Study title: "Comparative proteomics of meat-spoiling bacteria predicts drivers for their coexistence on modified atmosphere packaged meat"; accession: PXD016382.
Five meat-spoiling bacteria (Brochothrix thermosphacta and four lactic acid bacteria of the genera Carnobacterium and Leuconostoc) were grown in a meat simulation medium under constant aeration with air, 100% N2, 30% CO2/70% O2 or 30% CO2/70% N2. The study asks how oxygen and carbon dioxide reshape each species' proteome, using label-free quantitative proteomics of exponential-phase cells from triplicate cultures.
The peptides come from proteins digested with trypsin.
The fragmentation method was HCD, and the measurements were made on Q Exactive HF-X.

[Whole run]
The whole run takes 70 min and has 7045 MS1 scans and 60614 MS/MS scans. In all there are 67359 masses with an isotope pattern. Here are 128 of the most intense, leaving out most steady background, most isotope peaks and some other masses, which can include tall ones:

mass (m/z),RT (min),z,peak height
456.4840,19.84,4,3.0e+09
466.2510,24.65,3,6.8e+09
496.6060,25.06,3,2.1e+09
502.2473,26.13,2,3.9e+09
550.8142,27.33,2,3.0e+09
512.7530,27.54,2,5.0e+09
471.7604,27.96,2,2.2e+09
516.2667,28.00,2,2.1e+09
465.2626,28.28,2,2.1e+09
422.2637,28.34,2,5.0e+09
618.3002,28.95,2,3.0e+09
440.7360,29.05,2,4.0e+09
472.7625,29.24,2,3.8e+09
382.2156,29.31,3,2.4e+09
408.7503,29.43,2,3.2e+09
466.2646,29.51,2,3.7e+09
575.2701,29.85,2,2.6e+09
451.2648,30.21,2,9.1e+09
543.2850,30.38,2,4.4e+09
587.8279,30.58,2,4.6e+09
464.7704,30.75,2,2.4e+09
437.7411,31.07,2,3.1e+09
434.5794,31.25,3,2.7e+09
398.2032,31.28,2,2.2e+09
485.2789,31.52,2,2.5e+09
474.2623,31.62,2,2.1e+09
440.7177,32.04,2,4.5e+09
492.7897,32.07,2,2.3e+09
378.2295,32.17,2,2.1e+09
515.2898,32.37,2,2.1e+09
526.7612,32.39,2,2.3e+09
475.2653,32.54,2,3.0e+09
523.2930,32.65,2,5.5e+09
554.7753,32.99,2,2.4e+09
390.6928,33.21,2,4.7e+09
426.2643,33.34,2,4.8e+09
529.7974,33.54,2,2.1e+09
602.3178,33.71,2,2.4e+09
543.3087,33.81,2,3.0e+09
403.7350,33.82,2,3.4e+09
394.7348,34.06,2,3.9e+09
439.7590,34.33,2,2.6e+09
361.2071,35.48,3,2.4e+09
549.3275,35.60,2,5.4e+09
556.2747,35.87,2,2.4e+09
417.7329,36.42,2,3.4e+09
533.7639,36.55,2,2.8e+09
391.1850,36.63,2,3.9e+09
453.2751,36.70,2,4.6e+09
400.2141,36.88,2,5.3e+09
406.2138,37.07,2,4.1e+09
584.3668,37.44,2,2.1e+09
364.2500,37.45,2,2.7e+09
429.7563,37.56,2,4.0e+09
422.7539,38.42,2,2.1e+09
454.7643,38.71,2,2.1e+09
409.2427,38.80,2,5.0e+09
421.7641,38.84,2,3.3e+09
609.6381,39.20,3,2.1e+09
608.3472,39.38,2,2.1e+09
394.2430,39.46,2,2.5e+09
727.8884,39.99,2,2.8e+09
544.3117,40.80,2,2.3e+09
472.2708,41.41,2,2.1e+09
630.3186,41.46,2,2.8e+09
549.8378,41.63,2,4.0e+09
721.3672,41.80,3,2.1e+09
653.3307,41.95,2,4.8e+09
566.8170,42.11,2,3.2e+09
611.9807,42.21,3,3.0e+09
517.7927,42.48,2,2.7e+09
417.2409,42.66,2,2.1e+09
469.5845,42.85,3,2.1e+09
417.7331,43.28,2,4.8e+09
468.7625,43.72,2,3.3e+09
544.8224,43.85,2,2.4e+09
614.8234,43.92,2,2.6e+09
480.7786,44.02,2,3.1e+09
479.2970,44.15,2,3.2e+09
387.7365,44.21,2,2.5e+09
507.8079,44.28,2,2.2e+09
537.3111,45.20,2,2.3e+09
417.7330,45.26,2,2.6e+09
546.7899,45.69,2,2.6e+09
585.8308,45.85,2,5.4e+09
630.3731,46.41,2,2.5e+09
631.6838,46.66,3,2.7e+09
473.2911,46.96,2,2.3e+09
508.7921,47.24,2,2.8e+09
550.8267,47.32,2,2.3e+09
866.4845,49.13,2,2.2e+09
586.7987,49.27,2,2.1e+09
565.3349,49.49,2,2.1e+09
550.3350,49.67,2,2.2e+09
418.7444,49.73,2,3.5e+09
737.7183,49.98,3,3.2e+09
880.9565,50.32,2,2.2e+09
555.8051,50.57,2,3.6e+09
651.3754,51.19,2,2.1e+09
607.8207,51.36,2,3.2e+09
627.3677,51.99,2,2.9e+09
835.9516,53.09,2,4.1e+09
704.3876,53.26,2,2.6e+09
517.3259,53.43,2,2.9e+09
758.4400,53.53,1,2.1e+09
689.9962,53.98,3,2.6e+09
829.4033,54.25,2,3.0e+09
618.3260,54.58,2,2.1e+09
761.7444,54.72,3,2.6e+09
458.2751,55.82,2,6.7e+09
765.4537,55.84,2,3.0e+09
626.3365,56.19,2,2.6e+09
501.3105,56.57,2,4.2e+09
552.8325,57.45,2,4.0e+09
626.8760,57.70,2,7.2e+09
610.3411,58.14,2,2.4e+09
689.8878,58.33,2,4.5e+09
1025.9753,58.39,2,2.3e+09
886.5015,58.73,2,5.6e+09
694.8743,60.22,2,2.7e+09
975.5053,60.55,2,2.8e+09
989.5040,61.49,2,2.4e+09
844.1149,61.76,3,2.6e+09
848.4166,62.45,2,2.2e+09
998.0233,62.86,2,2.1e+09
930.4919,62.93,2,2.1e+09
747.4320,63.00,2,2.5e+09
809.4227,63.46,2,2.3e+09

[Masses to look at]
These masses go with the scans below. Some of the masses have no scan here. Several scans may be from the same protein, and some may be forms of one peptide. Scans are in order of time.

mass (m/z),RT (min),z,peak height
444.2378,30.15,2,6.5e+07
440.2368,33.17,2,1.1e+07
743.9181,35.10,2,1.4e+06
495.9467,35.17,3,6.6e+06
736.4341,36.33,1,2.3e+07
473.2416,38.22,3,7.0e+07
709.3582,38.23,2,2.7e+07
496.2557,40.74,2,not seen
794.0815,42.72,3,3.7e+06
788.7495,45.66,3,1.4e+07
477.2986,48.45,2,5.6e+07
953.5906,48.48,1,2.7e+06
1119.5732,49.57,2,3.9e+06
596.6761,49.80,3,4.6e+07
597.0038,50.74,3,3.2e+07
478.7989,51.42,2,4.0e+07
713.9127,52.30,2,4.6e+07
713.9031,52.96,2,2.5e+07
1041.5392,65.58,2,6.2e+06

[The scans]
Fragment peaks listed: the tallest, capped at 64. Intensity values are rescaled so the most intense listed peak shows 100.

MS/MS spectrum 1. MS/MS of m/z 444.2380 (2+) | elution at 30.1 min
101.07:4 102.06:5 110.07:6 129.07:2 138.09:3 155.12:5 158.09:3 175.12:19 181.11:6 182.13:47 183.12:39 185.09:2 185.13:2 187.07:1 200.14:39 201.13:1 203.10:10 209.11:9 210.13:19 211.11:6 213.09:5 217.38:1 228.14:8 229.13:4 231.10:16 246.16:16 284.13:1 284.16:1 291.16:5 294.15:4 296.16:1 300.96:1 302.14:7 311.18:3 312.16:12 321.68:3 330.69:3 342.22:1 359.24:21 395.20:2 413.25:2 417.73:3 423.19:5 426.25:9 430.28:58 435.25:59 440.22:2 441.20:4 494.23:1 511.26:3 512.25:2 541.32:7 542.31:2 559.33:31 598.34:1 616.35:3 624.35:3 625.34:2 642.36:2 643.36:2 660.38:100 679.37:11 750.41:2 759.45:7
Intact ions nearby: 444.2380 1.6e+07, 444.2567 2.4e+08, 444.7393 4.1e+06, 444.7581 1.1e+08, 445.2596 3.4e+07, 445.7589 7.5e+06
Proposed peptides:
#1 HAPMLYR - 80%
Source protein: Phospholipid-binding protein (C122C_1042, A0A9Q3XT96), if the peptide is right
Marked peaks: 110.07 = immonium H, 158.09 = y1-NH3, 175.12 = y1, 181.11 = a2, 209.11 = b2, 679.37 = y5, 750.41 = y6

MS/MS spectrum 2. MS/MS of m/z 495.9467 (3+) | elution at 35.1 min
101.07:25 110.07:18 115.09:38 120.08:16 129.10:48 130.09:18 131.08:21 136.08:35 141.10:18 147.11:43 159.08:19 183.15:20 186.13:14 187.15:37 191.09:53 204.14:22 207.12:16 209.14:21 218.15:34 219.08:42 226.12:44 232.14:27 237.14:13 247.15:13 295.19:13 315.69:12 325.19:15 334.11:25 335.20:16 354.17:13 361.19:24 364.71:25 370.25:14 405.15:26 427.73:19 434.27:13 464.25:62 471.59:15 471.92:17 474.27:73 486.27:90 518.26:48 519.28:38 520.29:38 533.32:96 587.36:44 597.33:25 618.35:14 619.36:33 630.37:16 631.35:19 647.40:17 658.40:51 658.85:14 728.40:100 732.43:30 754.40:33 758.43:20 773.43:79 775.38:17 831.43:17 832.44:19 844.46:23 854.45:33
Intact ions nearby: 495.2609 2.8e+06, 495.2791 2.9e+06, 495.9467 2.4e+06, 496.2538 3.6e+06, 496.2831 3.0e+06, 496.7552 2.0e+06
Proposed peptides:
#1 KQLYPQPINAEGK - 99%
Source protein: Aspartate-semialdehyde dehydrogenase (asd, A0A9Q3SYN6)
Marked peaks: 101.07 = immonium Q, 120.08 = b2-H2O++, 129.10 = y1-H2O, 130.09 = y1-NH3, 136.08 = immonium Y, 147.11 = y1, 186.13 = y2-H2O, 204.14 = y2, 315.69 = b5++, 325.19 = internal PIN, 364.71 = y7++, 370.25 = b3, 518.26 = y5, 533.32 = b4, 630.37 = b5, 631.35 = y6, 728.40 = y7, 758.43 = b6
Likely co-fragmented peptide: M(ox)ADAIIEGR (2+, m/z 496.25): 219.08 = b2, 232.14 = y2, 334.11 = b3, 361.19 = y3, 405.15 = b4, 474.27 = y4, 587.36 = y5, 773.43 = y7, 844.46 = y8

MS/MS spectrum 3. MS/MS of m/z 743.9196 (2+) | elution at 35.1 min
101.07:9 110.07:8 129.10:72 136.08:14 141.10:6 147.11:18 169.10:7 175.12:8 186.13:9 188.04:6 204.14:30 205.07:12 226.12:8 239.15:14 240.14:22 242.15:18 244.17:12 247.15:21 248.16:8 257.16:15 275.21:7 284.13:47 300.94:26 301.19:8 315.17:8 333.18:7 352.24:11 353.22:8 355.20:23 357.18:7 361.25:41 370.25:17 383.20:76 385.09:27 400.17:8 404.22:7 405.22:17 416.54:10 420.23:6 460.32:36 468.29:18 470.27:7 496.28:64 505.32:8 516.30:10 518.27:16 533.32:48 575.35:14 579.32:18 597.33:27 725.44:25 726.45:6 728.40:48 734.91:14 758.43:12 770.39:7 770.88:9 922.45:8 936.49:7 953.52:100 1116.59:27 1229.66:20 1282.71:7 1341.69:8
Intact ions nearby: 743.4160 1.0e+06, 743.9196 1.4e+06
Proposed peptides:
#1 KQLYPQPINAEGK at M+1 - 99%
Source protein: Aspartate-semialdehyde dehydrogenase (asd, A0A9Q3SYN6)
Marked peaks: 101.07 = immonium Q, 129.10 = y1-H2O, 136.08 = immonium Y, 147.11 = y1, 186.13 = y2-H2O, 204.14 = y2, 239.15 = b2-H2O, 240.14 = b2-NH3, 257.16 = b2, 315.17 = y3-H2O, 333.18 = y3, 352.24 = b3-H2O, 353.22 = b3-NH3, 370.25 = b3, 404.22 = y4, 405.22 = internal QLY, 505.32 = a4, 518.27 = y5, 533.32 = b4, 728.40 = y7, 734.91 = precursor-NH3++, 758.43 = b6, 936.49 = y9-NH3, 953.52 = y9, 1116.59 = y10, 1229.66 = y11

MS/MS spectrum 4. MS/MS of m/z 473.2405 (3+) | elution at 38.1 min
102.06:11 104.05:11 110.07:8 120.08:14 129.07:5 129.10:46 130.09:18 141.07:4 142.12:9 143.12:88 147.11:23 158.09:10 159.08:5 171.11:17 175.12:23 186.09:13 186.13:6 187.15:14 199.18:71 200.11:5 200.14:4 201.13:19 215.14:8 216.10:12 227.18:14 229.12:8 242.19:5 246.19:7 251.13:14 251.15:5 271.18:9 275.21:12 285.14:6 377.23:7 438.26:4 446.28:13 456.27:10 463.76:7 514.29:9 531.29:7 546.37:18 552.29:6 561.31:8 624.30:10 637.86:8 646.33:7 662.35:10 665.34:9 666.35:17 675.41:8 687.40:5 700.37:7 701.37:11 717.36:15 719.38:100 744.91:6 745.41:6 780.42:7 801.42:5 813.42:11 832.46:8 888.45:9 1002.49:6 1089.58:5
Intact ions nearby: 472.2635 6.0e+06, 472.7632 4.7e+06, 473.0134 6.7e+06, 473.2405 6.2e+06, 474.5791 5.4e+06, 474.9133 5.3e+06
Proposed peptides:
#1 GISGTNSTWHMVK - 99%
Source protein: Phospholipid-binding protein (C122C_1042, A0A9Q3XT96)
Marked peaks: 104.05 = immonium M, 110.07 = immonium H, 129.10 = y1-H2O, 130.09 = y1-NH3, 143.12 = a2, 147.11 = y1, 171.11 = b2, 246.19 = y2, 377.23 = y3, 514.29 = y4, 624.30 = y11++, 700.37 = y5, 801.42 = y6, 888.45 = y7, 1002.49 = y8

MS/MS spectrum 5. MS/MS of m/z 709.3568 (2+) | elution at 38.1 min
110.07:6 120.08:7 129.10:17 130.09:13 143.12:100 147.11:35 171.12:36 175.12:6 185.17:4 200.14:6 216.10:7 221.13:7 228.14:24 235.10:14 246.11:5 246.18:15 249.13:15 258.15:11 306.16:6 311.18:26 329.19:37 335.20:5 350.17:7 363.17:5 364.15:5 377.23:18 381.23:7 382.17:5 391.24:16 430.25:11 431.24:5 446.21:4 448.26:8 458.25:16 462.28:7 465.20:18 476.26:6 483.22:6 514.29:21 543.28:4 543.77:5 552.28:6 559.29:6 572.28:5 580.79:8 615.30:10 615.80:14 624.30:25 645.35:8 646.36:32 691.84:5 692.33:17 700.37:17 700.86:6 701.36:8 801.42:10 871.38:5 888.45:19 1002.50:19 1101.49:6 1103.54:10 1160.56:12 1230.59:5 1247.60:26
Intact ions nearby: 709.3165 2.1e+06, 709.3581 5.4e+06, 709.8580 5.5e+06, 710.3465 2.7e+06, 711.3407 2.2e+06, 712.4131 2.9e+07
Same neutral mass as scan 4, in a different charge state and at about the same time. Recurring here: that scan's y2, y3, y4, y5, y6, y7, y8 and y11++.
Proposed peptides:
#1 GISGTNSTWHMVK - 99%
Source protein: Phospholipid-binding protein (C122C_1042, A0A9Q3XT96)
Marked peaks: 110.07 = immonium H, 129.10 = y1-H2O, 130.09 = y1-NH3, 143.12 = a2, 147.11 = y1, 171.12 = b2, 216.10 = internal TN, 246.11 = internal SGT, 246.18 = y2, 258.15 = b3, 377.23 = y3, 514.29 = y4, 543.77 = y9-NH3++, 552.28 = y9++, 572.28 = y10-NH3++, 580.79 = y10++, 615.30 = y11-H2O++, 615.80 = y11-H2O++ M+1, 624.30 = y11++, 700.37 = y5, 801.42 = y6, 888.45 = y7, 1002.50 = y8, 1103.54 = y9, 1160.56 = y10, 1247.60 = y11

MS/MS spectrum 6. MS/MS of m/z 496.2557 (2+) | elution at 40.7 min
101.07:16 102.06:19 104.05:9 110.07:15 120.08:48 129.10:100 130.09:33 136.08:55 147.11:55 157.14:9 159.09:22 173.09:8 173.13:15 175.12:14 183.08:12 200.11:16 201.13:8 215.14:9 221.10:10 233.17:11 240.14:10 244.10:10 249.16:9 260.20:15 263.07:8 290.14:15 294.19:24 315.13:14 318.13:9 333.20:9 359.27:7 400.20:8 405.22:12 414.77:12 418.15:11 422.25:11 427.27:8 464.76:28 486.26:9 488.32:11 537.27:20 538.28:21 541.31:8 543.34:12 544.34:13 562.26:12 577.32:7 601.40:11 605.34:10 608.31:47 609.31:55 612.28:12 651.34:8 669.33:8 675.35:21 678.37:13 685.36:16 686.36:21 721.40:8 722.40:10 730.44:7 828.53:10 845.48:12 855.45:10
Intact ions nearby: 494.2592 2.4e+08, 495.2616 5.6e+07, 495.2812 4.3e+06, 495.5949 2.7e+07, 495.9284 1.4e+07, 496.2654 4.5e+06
Proposed peptides: unidentified

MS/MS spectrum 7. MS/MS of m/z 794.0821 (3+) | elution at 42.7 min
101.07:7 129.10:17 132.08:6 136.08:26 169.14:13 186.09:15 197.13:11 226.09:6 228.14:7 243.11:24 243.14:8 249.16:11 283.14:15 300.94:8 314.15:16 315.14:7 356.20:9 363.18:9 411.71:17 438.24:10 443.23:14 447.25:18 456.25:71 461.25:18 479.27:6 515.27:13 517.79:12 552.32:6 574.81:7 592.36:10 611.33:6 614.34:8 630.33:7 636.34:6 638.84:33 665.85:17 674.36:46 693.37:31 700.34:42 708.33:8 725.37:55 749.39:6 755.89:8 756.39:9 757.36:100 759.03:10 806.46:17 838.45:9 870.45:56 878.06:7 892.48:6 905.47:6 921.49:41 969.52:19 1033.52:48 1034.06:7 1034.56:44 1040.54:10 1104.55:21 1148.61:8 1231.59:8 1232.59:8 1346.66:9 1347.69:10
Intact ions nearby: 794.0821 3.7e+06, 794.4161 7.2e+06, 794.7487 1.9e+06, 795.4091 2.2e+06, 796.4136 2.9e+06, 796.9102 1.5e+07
Proposed peptides:
#1 KANEPANPVINQAYIGPM(ox)PPDK - 99%
Source protein: Phospholipid-binding protein (C122C_1042, A0A9Q3XT96)
Marked peaks: 101.07 = immonium Q, 129.10 = y1-H2O, 136.08 = immonium Y, 169.14 = internal PV-CO, 186.09 = internal AN, 197.13 = internal PV, 228.14 = internal IN, 243.11 = internal NQ, 283.14 = internal PAN, 314.15 = internal NQA, 356.20 = internal INQ, 363.18 = b7++, 411.71 = b8++, 438.24 = y4-H2O, 443.23 = b4, 456.25 = y4, 461.25 = b9++, 479.27 = internal PANPV, 517.79 = b10++, 552.32 = internal PVINQ, 574.81 = b11++, 611.33 = b6, 630.33 = b12-NH3++, 636.34 = y6-CH4SO, 638.84 = b12++, 665.85 = b13-NH3++, 674.36 = b13++, 693.37 = y7-CH4SO, 700.34 = y6, 708.33 = b7-NH3, 725.37 = b7, 755.89 = b14++, 756.39 = b14++ M+1, 757.36 = y7, 806.46 = y8-CH4SO, 870.45 = y8, 921.49 = b9, 969.52 = y9-CH4SO, 1033.52 = y9, 1104.55 = y10, 1148.61 = b11, 1346.66 = y12

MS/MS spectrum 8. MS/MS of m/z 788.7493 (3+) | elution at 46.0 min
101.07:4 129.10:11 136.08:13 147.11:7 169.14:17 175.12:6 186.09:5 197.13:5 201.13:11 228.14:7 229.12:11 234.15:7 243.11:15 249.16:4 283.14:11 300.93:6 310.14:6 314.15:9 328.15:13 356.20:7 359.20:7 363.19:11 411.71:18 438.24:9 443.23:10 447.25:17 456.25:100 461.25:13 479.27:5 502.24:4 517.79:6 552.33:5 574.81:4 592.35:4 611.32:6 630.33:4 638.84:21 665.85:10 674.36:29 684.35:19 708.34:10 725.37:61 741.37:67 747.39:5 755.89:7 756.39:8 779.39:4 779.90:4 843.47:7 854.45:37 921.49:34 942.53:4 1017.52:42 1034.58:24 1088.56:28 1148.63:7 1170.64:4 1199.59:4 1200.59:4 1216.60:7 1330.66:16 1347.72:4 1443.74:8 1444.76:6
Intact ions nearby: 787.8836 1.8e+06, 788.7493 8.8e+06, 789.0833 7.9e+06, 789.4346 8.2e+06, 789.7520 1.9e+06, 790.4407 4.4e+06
Against scan 7, the neutral mass is about 16.00 Da lighter. The peaks in common include scan 7's b9++, b10++, b11, b11++, b12++, b13++, b14++ and y4. Moved by the same mass: that scan's y6 to 684.35, y7 to 741.37, y8 to 854.45, y9 to 1017.52, y10 to 1088.56.
Proposed peptides:
#1 KANEPANPVINQAYIGPMPPDK - 99%
Source protein: Phospholipid-binding protein (C122C_1042, A0A9Q3XT96)
Marked peaks: 101.07 = immonium Q, 129.10 = y1-H2O, 136.08 = immonium Y, 147.11 = y1, 169.14 = internal PV-CO, 186.09 = internal AN, 197.13 = internal PV, 228.14 = internal IN, 243.11 = internal NQ, 283.14 = internal PAN, 310.14 = internal PPD, 314.15 = internal NQA, 356.20 = internal INQ, 359.20 = y3, 363.19 = b7++, 411.71 = b8++, 438.24 = y4-H2O, 443.23 = b4, 456.25 = y4, 461.25 = b9++, 479.27 = internal PANPV, 517.79 = b10++, 574.81 = b11++, 592.35 = internal PANPVI, 611.32 = b6, 630.33 = b12-NH3++, 638.84 = b12++, 665.85 = b13-NH3++, 674.36 = b13++, 684.35 = y6, 708.34 = b7-NH3, 725.37 = b7, 741.37 = y7, 747.39 = b14-NH3++, 755.89 = b14++, 756.39 = b14++ M+1, 854.45 = y8, 921.49 = b9, 1017.52 = y9, 1034.58 = b10, 1088.56 = y10, 1148.63 = b11, 1199.59 = y11-NH3, 1200.59 = y11-NH3 M+1, 1330.66 = y12, 1347.72 = b13, 1443.74 = y13

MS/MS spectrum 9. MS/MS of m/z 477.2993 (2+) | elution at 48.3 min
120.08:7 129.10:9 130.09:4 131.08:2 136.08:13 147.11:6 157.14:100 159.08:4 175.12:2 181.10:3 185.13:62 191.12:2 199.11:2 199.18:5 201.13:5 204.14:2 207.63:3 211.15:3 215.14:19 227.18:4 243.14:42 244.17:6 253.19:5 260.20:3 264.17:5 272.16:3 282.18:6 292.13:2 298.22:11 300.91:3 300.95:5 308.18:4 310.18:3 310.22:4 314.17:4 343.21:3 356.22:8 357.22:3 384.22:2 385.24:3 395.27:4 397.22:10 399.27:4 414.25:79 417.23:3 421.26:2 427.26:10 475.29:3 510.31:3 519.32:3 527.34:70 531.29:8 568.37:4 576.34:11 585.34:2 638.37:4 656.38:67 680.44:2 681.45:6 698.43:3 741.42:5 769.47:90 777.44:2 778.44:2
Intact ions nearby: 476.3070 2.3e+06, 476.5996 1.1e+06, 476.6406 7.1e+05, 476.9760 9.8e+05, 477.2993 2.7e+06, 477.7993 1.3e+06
Proposed peptides:
#1 AILELPARA - 95%
Source protein: Phospholipid-binding protein (C122C_1042, A0A9Q3XT96)
Marked peaks: 157.14 = a2, 185.13 = b2, 199.18 = internal IL-CO, 207.63 = y4++, 211.15 = internal LP, 215.14 = internal LE-CO, 227.18 = internal IL, 243.14 = internal LE, 264.17 = y5++, 282.18 = internal LPA, 298.22 = b3, 356.22 = internal ILE, 385.24 = y7++, 397.22 = y4-NH3, 399.27 = a4, 414.25 = y4, 427.26 = b4, 510.31 = y5-NH3, 527.34 = y5, 638.37 = y6-H2O, 656.38 = y6, 769.47 = y7
Likely co-fragmented peptide: DKLIGVDLGGTTIK (3+, m/z 477.29): 147.11 = y1, 260.20 = y2, 357.22 = b3, 519.32 = y5, 576.34 = y6, 741.42 = b7

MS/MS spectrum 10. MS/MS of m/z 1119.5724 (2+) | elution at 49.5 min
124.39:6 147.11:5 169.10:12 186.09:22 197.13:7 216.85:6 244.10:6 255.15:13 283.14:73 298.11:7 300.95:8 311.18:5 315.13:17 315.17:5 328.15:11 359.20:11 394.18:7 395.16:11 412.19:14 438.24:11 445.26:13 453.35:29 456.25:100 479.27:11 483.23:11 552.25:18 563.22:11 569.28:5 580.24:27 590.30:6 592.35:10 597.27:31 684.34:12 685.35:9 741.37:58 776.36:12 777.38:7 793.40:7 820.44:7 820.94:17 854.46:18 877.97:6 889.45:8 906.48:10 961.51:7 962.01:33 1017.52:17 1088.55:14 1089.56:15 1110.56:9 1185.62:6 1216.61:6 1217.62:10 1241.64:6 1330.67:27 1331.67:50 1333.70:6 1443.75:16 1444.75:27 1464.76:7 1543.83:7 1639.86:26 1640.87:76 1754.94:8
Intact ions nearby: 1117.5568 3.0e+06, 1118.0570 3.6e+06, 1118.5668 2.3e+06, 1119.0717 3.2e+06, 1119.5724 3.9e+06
Proposed peptides:
#1 ANEPANPVINQAYIGPMPPDK at M+2 - 90%
#2 ANEPANPVIN(deam)QAYIGPMPPDK at M+1 - 5%
Source protein: Phospholipid-binding protein (C122C_1042, A0A9Q3XT96)
Marked peaks, assuming the first: 147.11 = y1, 169.10 = internal PA, 186.09 = b2, 197.13 = internal PV, 244.10 = internal NE, 283.14 = internal PAN, 298.11 = b3-NH3, 311.18 = internal NPV, 315.13 = b3, 359.20 = y3, 394.18 = b4-H2O, 395.16 = b4-NH3, 412.19 = b4, 438.24 = y4-H2O, 456.25 = y4, 479.27 = internal PANPV, 483.23 = b5, 569.28 = y5-H2O, 580.24 = b6-NH3, 592.35 = internal PANPVI, 597.27 = b6, 684.34 = y6, 741.37 = y7, 776.36 = b8-NH3, 793.40 = b8, 820.44 = y15++, 820.94 = y15++ M+1, 854.46 = y8, 889.45 = b9-NH3, 906.48 = b9, 961.51 = y18++, 962.01 = y18++ M+1, 1017.52 = y9, 1088.55 = y10, 1089.56 = y10 M+1, 1216.61 = y11, 1217.62 = y11 M+1, 1330.67 = y12, 1331.67 = y12 M+1, 1443.75 = y13, 1444.75 = y13 M+1, 1639.86 = y15, 1640.87 = y15 M+1

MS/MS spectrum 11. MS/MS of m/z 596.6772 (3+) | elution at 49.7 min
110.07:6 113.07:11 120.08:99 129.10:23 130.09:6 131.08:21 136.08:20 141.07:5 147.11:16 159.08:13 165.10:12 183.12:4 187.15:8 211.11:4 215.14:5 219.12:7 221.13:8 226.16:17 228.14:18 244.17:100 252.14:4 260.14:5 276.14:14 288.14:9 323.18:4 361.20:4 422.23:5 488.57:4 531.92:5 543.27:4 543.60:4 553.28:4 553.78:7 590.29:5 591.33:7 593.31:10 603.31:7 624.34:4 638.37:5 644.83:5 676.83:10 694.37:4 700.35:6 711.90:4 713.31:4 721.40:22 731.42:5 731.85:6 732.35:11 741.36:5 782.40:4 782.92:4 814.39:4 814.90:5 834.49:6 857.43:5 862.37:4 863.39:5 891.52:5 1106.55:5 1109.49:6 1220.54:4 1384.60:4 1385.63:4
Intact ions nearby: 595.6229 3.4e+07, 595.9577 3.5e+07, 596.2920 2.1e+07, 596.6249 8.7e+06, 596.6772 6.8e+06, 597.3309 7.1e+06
Proposed peptides:
#1 INVTLENGLIPDKYAK - 90%
Source protein: Phospholipid-binding protein (C122C_1042, A0A9Q3XT96)
Marked peaks: 129.10 = y1-H2O, 130.09 = y1-NH3, 136.08 = immonium Y, 147.11 = y1, 211.11 = b2-NH3, 228.14 = b2, 361.20 = y6++, 624.34 = y5, 721.40 = y6, 731.42 = y13++, 834.49 = y7

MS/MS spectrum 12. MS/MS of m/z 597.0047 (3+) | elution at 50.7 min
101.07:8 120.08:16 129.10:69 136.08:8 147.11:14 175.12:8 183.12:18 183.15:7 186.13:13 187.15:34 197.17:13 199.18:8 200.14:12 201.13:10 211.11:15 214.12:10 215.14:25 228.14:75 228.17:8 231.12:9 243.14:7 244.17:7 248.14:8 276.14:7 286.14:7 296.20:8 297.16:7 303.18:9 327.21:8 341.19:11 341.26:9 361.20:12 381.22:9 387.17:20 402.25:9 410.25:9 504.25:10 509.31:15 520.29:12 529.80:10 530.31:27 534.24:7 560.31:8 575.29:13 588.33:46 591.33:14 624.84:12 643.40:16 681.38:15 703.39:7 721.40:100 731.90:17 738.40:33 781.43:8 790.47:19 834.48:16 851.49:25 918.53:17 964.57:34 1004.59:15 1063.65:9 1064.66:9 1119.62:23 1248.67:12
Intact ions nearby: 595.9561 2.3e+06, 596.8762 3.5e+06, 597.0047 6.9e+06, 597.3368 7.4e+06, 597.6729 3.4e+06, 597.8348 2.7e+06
Relative to scan 11, the neutral mass is about 0.98 Da heavier. Recurring here: that scan's b2, y1, y6, y6++ and y7. Shifted by that mass, divided by the ion's charge: scan 11's y13++ to 731.90.
Proposed peptides:
#1 INVTLEN(deam)GLIPDKYAK - 99%
Source protein: Phospholipid-binding protein (C122C_1042, A0A9Q3XT96)
Marked peaks: 129.10 = y1-H2O, 136.08 = immonium Y, 147.11 = y1, 186.13 = internal NV-CO, 187.15 = internal TL-CO, 200.14 = a2, 201.13 = y2-NH3, 211.11 = b2-NH3, 214.12 = internal NV, 215.14 = internal TL, 228.14 = b2, 243.14 = internal LE, 286.14 = internal N(deam)GL, 327.21 = b3, 341.19 = internal PDK, 361.20 = y6++, 381.22 = y3, 410.25 = b4-H2O, 504.25 = internal PDKY, 509.31 = y4, 560.31 = y10++, 575.29 = internal PDKYA, 591.33 = precursor-NH3+++, 624.84 = y11++, 681.38 = y12++, 703.39 = y6-H2O, 721.40 = y6, 731.90 = y13++, 781.43 = y14++, 834.48 = y7, 1004.59 = y9, 1119.62 = y10, 1248.67 = y11

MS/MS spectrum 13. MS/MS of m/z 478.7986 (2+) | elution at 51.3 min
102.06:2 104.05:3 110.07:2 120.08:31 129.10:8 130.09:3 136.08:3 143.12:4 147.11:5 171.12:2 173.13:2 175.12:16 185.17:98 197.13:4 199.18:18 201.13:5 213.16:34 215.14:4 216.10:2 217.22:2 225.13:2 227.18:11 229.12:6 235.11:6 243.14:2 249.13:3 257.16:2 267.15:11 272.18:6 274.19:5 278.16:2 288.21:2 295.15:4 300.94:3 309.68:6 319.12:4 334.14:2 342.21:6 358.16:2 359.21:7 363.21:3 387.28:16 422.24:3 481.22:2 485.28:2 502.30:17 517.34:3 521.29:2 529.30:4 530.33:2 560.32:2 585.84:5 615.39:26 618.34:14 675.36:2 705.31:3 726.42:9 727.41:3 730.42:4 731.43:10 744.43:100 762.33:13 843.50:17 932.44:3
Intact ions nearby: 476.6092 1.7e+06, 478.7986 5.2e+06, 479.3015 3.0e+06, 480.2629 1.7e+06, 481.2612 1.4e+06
Proposed peptides:
#1 LVELDLVR - 99%
Source protein: Aspartate-semialdehyde dehydrogenase (asd, A0A9Q3SYN6)
Marked peaks: 102.06 = immonium E, 175.12 = y1, 185.17 = a2, 201.13 = internal VE-CO, 213.16 = b2, 215.14 = internal EL-CO, 225.13 = internal EL-H2O, 229.12 = internal VE, 243.14 = internal EL, 257.16 = y2-NH3, 274.19 = y2, 342.21 = b3, 358.16 = internal ELD, 387.28 = y3, 485.28 = y4-NH3, 502.30 = y4, 615.39 = y5, 726.42 = y6-H2O, 727.41 = y6-NH3, 744.43 = y6, 843.50 = y7

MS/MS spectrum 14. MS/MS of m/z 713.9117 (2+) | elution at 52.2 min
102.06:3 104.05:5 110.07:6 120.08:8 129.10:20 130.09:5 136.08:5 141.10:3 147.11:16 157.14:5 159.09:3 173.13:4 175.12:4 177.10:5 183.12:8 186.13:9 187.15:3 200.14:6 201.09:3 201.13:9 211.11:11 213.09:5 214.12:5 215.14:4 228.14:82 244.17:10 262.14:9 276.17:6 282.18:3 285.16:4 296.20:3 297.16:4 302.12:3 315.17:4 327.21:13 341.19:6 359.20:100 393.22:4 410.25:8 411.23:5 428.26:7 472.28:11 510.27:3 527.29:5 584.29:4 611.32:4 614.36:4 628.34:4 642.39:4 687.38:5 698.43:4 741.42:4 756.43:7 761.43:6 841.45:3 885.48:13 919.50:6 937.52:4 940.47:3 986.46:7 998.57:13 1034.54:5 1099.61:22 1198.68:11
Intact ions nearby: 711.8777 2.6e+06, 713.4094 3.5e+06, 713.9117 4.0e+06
Proposed peptides:
#1 INVTLENGLIPDK at M+1 - 99%
Source protein: Phospholipid-binding protein (C122C_1042, A0A9Q3XT96)
Marked peaks: 102.06 = immonium E, 129.10 = y1-H2O, 130.09 = y1-NH3, 147.11 = y1, 173.13 = internal VT-CO, 183.12 = internal VT-H2O, 186.13 = internal NV-CO, 187.15 = internal TL-CO, 200.14 = a2, 201.13 = internal VT, 211.11 = b2-NH3, 213.09 = internal PD, 214.12 = internal NV, 215.14 = internal TL, 228.14 = b2, 262.14 = y2, 285.16 = internal NGL, 297.16 = internal NVT-H2O, 315.17 = internal NVT, 327.21 = b3, 341.19 = y3-H2O, 359.20 = y3, 410.25 = b4-H2O, 411.23 = b4-NH3, 428.26 = b4, 472.28 = y4, 642.39 = y6, 756.43 = y7, 841.45 = b8, 885.48 = y8, 937.52 = b9-NH3, 998.57 = y9, 1099.61 = y10, 1198.68 = y11

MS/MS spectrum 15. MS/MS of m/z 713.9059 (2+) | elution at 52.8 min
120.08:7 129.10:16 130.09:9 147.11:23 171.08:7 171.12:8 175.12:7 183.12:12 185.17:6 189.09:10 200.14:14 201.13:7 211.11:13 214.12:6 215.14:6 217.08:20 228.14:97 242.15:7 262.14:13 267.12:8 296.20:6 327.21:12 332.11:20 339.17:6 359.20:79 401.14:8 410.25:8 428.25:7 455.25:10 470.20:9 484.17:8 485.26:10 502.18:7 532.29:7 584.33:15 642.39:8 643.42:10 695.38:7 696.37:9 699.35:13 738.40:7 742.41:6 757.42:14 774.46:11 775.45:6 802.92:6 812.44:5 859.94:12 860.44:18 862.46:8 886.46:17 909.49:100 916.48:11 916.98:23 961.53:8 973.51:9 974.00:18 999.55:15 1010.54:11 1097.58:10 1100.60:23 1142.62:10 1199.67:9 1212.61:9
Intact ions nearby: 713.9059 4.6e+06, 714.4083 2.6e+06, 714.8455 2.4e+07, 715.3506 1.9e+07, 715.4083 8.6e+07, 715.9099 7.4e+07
Compared with scan 12, the neutral mass is about 362.20 Da lighter. Recurring here: scan 12's b2, b3 and y1. Shifted by that mass: that scan's y6 to 359.20 (y3 here), y9 to 642.39 (y6 here), y10 to 757.42 (y7 here), y11 to 886.46 (y8 here).
Proposed peptides:
#1 INVTLEN(deam)GLIPDK - 99%
Source protein: Phospholipid-binding protein (C122C_1042, A0A9Q3XT96)
Marked peaks: 129.10 = y1-H2O, 130.09 = y1-NH3, 147.11 = y1, 171.12 = internal GL, 183.12 = internal VT-H2O, 200.14 = a2, 201.13 = internal VT, 211.11 = b2-NH3, 214.12 = internal NV, 215.14 = internal TL, 228.14 = b2, 262.14 = y2, 327.21 = b3, 359.20 = y3, 410.25 = b4-H2O, 428.25 = b4, 642.39 = y6, 757.42 = y7, 886.46 = y8, 999.55 = y9, 1100.60 = y10, 1199.67 = y11

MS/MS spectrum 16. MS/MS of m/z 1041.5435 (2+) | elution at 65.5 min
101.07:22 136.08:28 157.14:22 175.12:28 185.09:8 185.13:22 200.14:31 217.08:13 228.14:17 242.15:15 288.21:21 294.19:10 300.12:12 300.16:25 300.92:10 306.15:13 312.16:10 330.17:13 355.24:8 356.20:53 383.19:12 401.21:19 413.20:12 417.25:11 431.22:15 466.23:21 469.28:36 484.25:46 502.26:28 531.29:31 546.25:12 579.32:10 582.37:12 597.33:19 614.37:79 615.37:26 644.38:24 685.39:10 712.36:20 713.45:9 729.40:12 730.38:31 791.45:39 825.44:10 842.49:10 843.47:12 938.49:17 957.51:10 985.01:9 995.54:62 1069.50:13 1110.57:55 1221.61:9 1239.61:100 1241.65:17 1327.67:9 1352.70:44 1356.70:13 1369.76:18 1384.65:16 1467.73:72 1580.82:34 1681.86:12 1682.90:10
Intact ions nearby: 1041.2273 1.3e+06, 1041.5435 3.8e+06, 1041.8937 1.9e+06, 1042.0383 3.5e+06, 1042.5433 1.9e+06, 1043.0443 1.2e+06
Proposed peptides:
#1 ALDTTLDIEDGFFLNELR - 99%
Source protein: Phospholipid-binding protein (C122C_1042, A0A9Q3XT96)
Marked peaks: 157.14 = a2, 175.12 = y1, 185.13 = b2, 200.14 = internal LN-CO, 217.08 = internal DT, 228.14 = internal LN, 288.21 = y2, 300.16 = b3, 312.16 = internal LDT-H2O, 330.17 = internal LDT, 383.19 = b4-H2O, 401.21 = b4, 417.25 = y3, 431.22 = internal LDTT, 484.25 = b5-H2O, 502.26 = b5, 531.29 = y4, 597.33 = b6-H2O, 644.38 = y5, 712.36 = b7-H2O, 730.38 = b7, 791.45 = y6, 825.44 = b8-H2O, 995.54 = y8, 1110.57 = y9, 1221.61 = y10-H2O, 1239.61 = y10, 1352.70 = y11, 1467.73 = y12, 1580.82 = y13, 1681.86 = y14

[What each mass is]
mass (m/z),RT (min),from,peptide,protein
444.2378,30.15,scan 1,HAPMLYR (uncertain),"Phospholipid-binding protein (A0A9Q3XT96), if the peptide is right"
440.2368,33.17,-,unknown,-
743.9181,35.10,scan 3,KQLYPQPINAEGK at M+1,asd
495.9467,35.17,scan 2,KQLYPQPINAEGK,asd
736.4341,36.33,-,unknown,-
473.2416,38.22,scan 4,GISGTNSTWHMVK,Phospholipid-binding protein (A0A9Q3XT96)
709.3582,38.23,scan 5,GISGTNSTWHMVK,Phospholipid-binding protein (A0A9Q3XT96)
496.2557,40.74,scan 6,unknown,-
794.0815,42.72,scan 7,KANEPANPVINQAYIGPM(ox)PPDK,Phospholipid-binding protein (A0A9Q3XT96)
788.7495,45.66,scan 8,KANEPANPVINQAYIGPMPPDK,Phospholipid-binding protein (A0A9Q3XT96)
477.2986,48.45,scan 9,AILELPARA,Phospholipid-binding protein (A0A9Q3XT96)
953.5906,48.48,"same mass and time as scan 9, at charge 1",AILELPARA,Phospholipid-binding protein (A0A9Q3XT96)
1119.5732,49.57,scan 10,ANEPANPVINQAYIGPMPPDK at M+2,Phospholipid-binding protein (A0A9Q3XT96)
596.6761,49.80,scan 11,INVTLENGLIPDKYAK,Phospholipid-binding protein (A0A9Q3XT96)
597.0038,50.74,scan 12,INVTLEN(deam)GLIPDKYAK,Phospholipid-binding protein (A0A9Q3XT96)
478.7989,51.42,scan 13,LVELDLVR,asd
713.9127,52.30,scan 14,INVTLENGLIPDK at M+1,Phospholipid-binding protein (A0A9Q3XT96)
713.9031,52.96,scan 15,INVTLEN(deam)GLIPDK,Phospholipid-binding protein (A0A9Q3XT96)
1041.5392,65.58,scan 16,ALDTTLDIEDGFFLNELR,Phospholipid-binding protein (A0A9Q3XT96)

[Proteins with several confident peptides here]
- Scans 2, 3 and 13: 2 peptides of Aspartate-semialdehyde dehydrogenase (asd, A0A9Q3SYN6). These scans cover residues 292-304 and 346-353 of its 364 residues.
- Scans 4, 5, 7, 8, 9, 10, 11, 12, 14, 15 and 16: 7 peptides of Phospholipid-binding protein (C122C_1042, A0A9Q3XT96). These scans cover residues 3-18, 88-122, 132-149 and 160-168 of its 168 residues. Scan 1 may belong here too.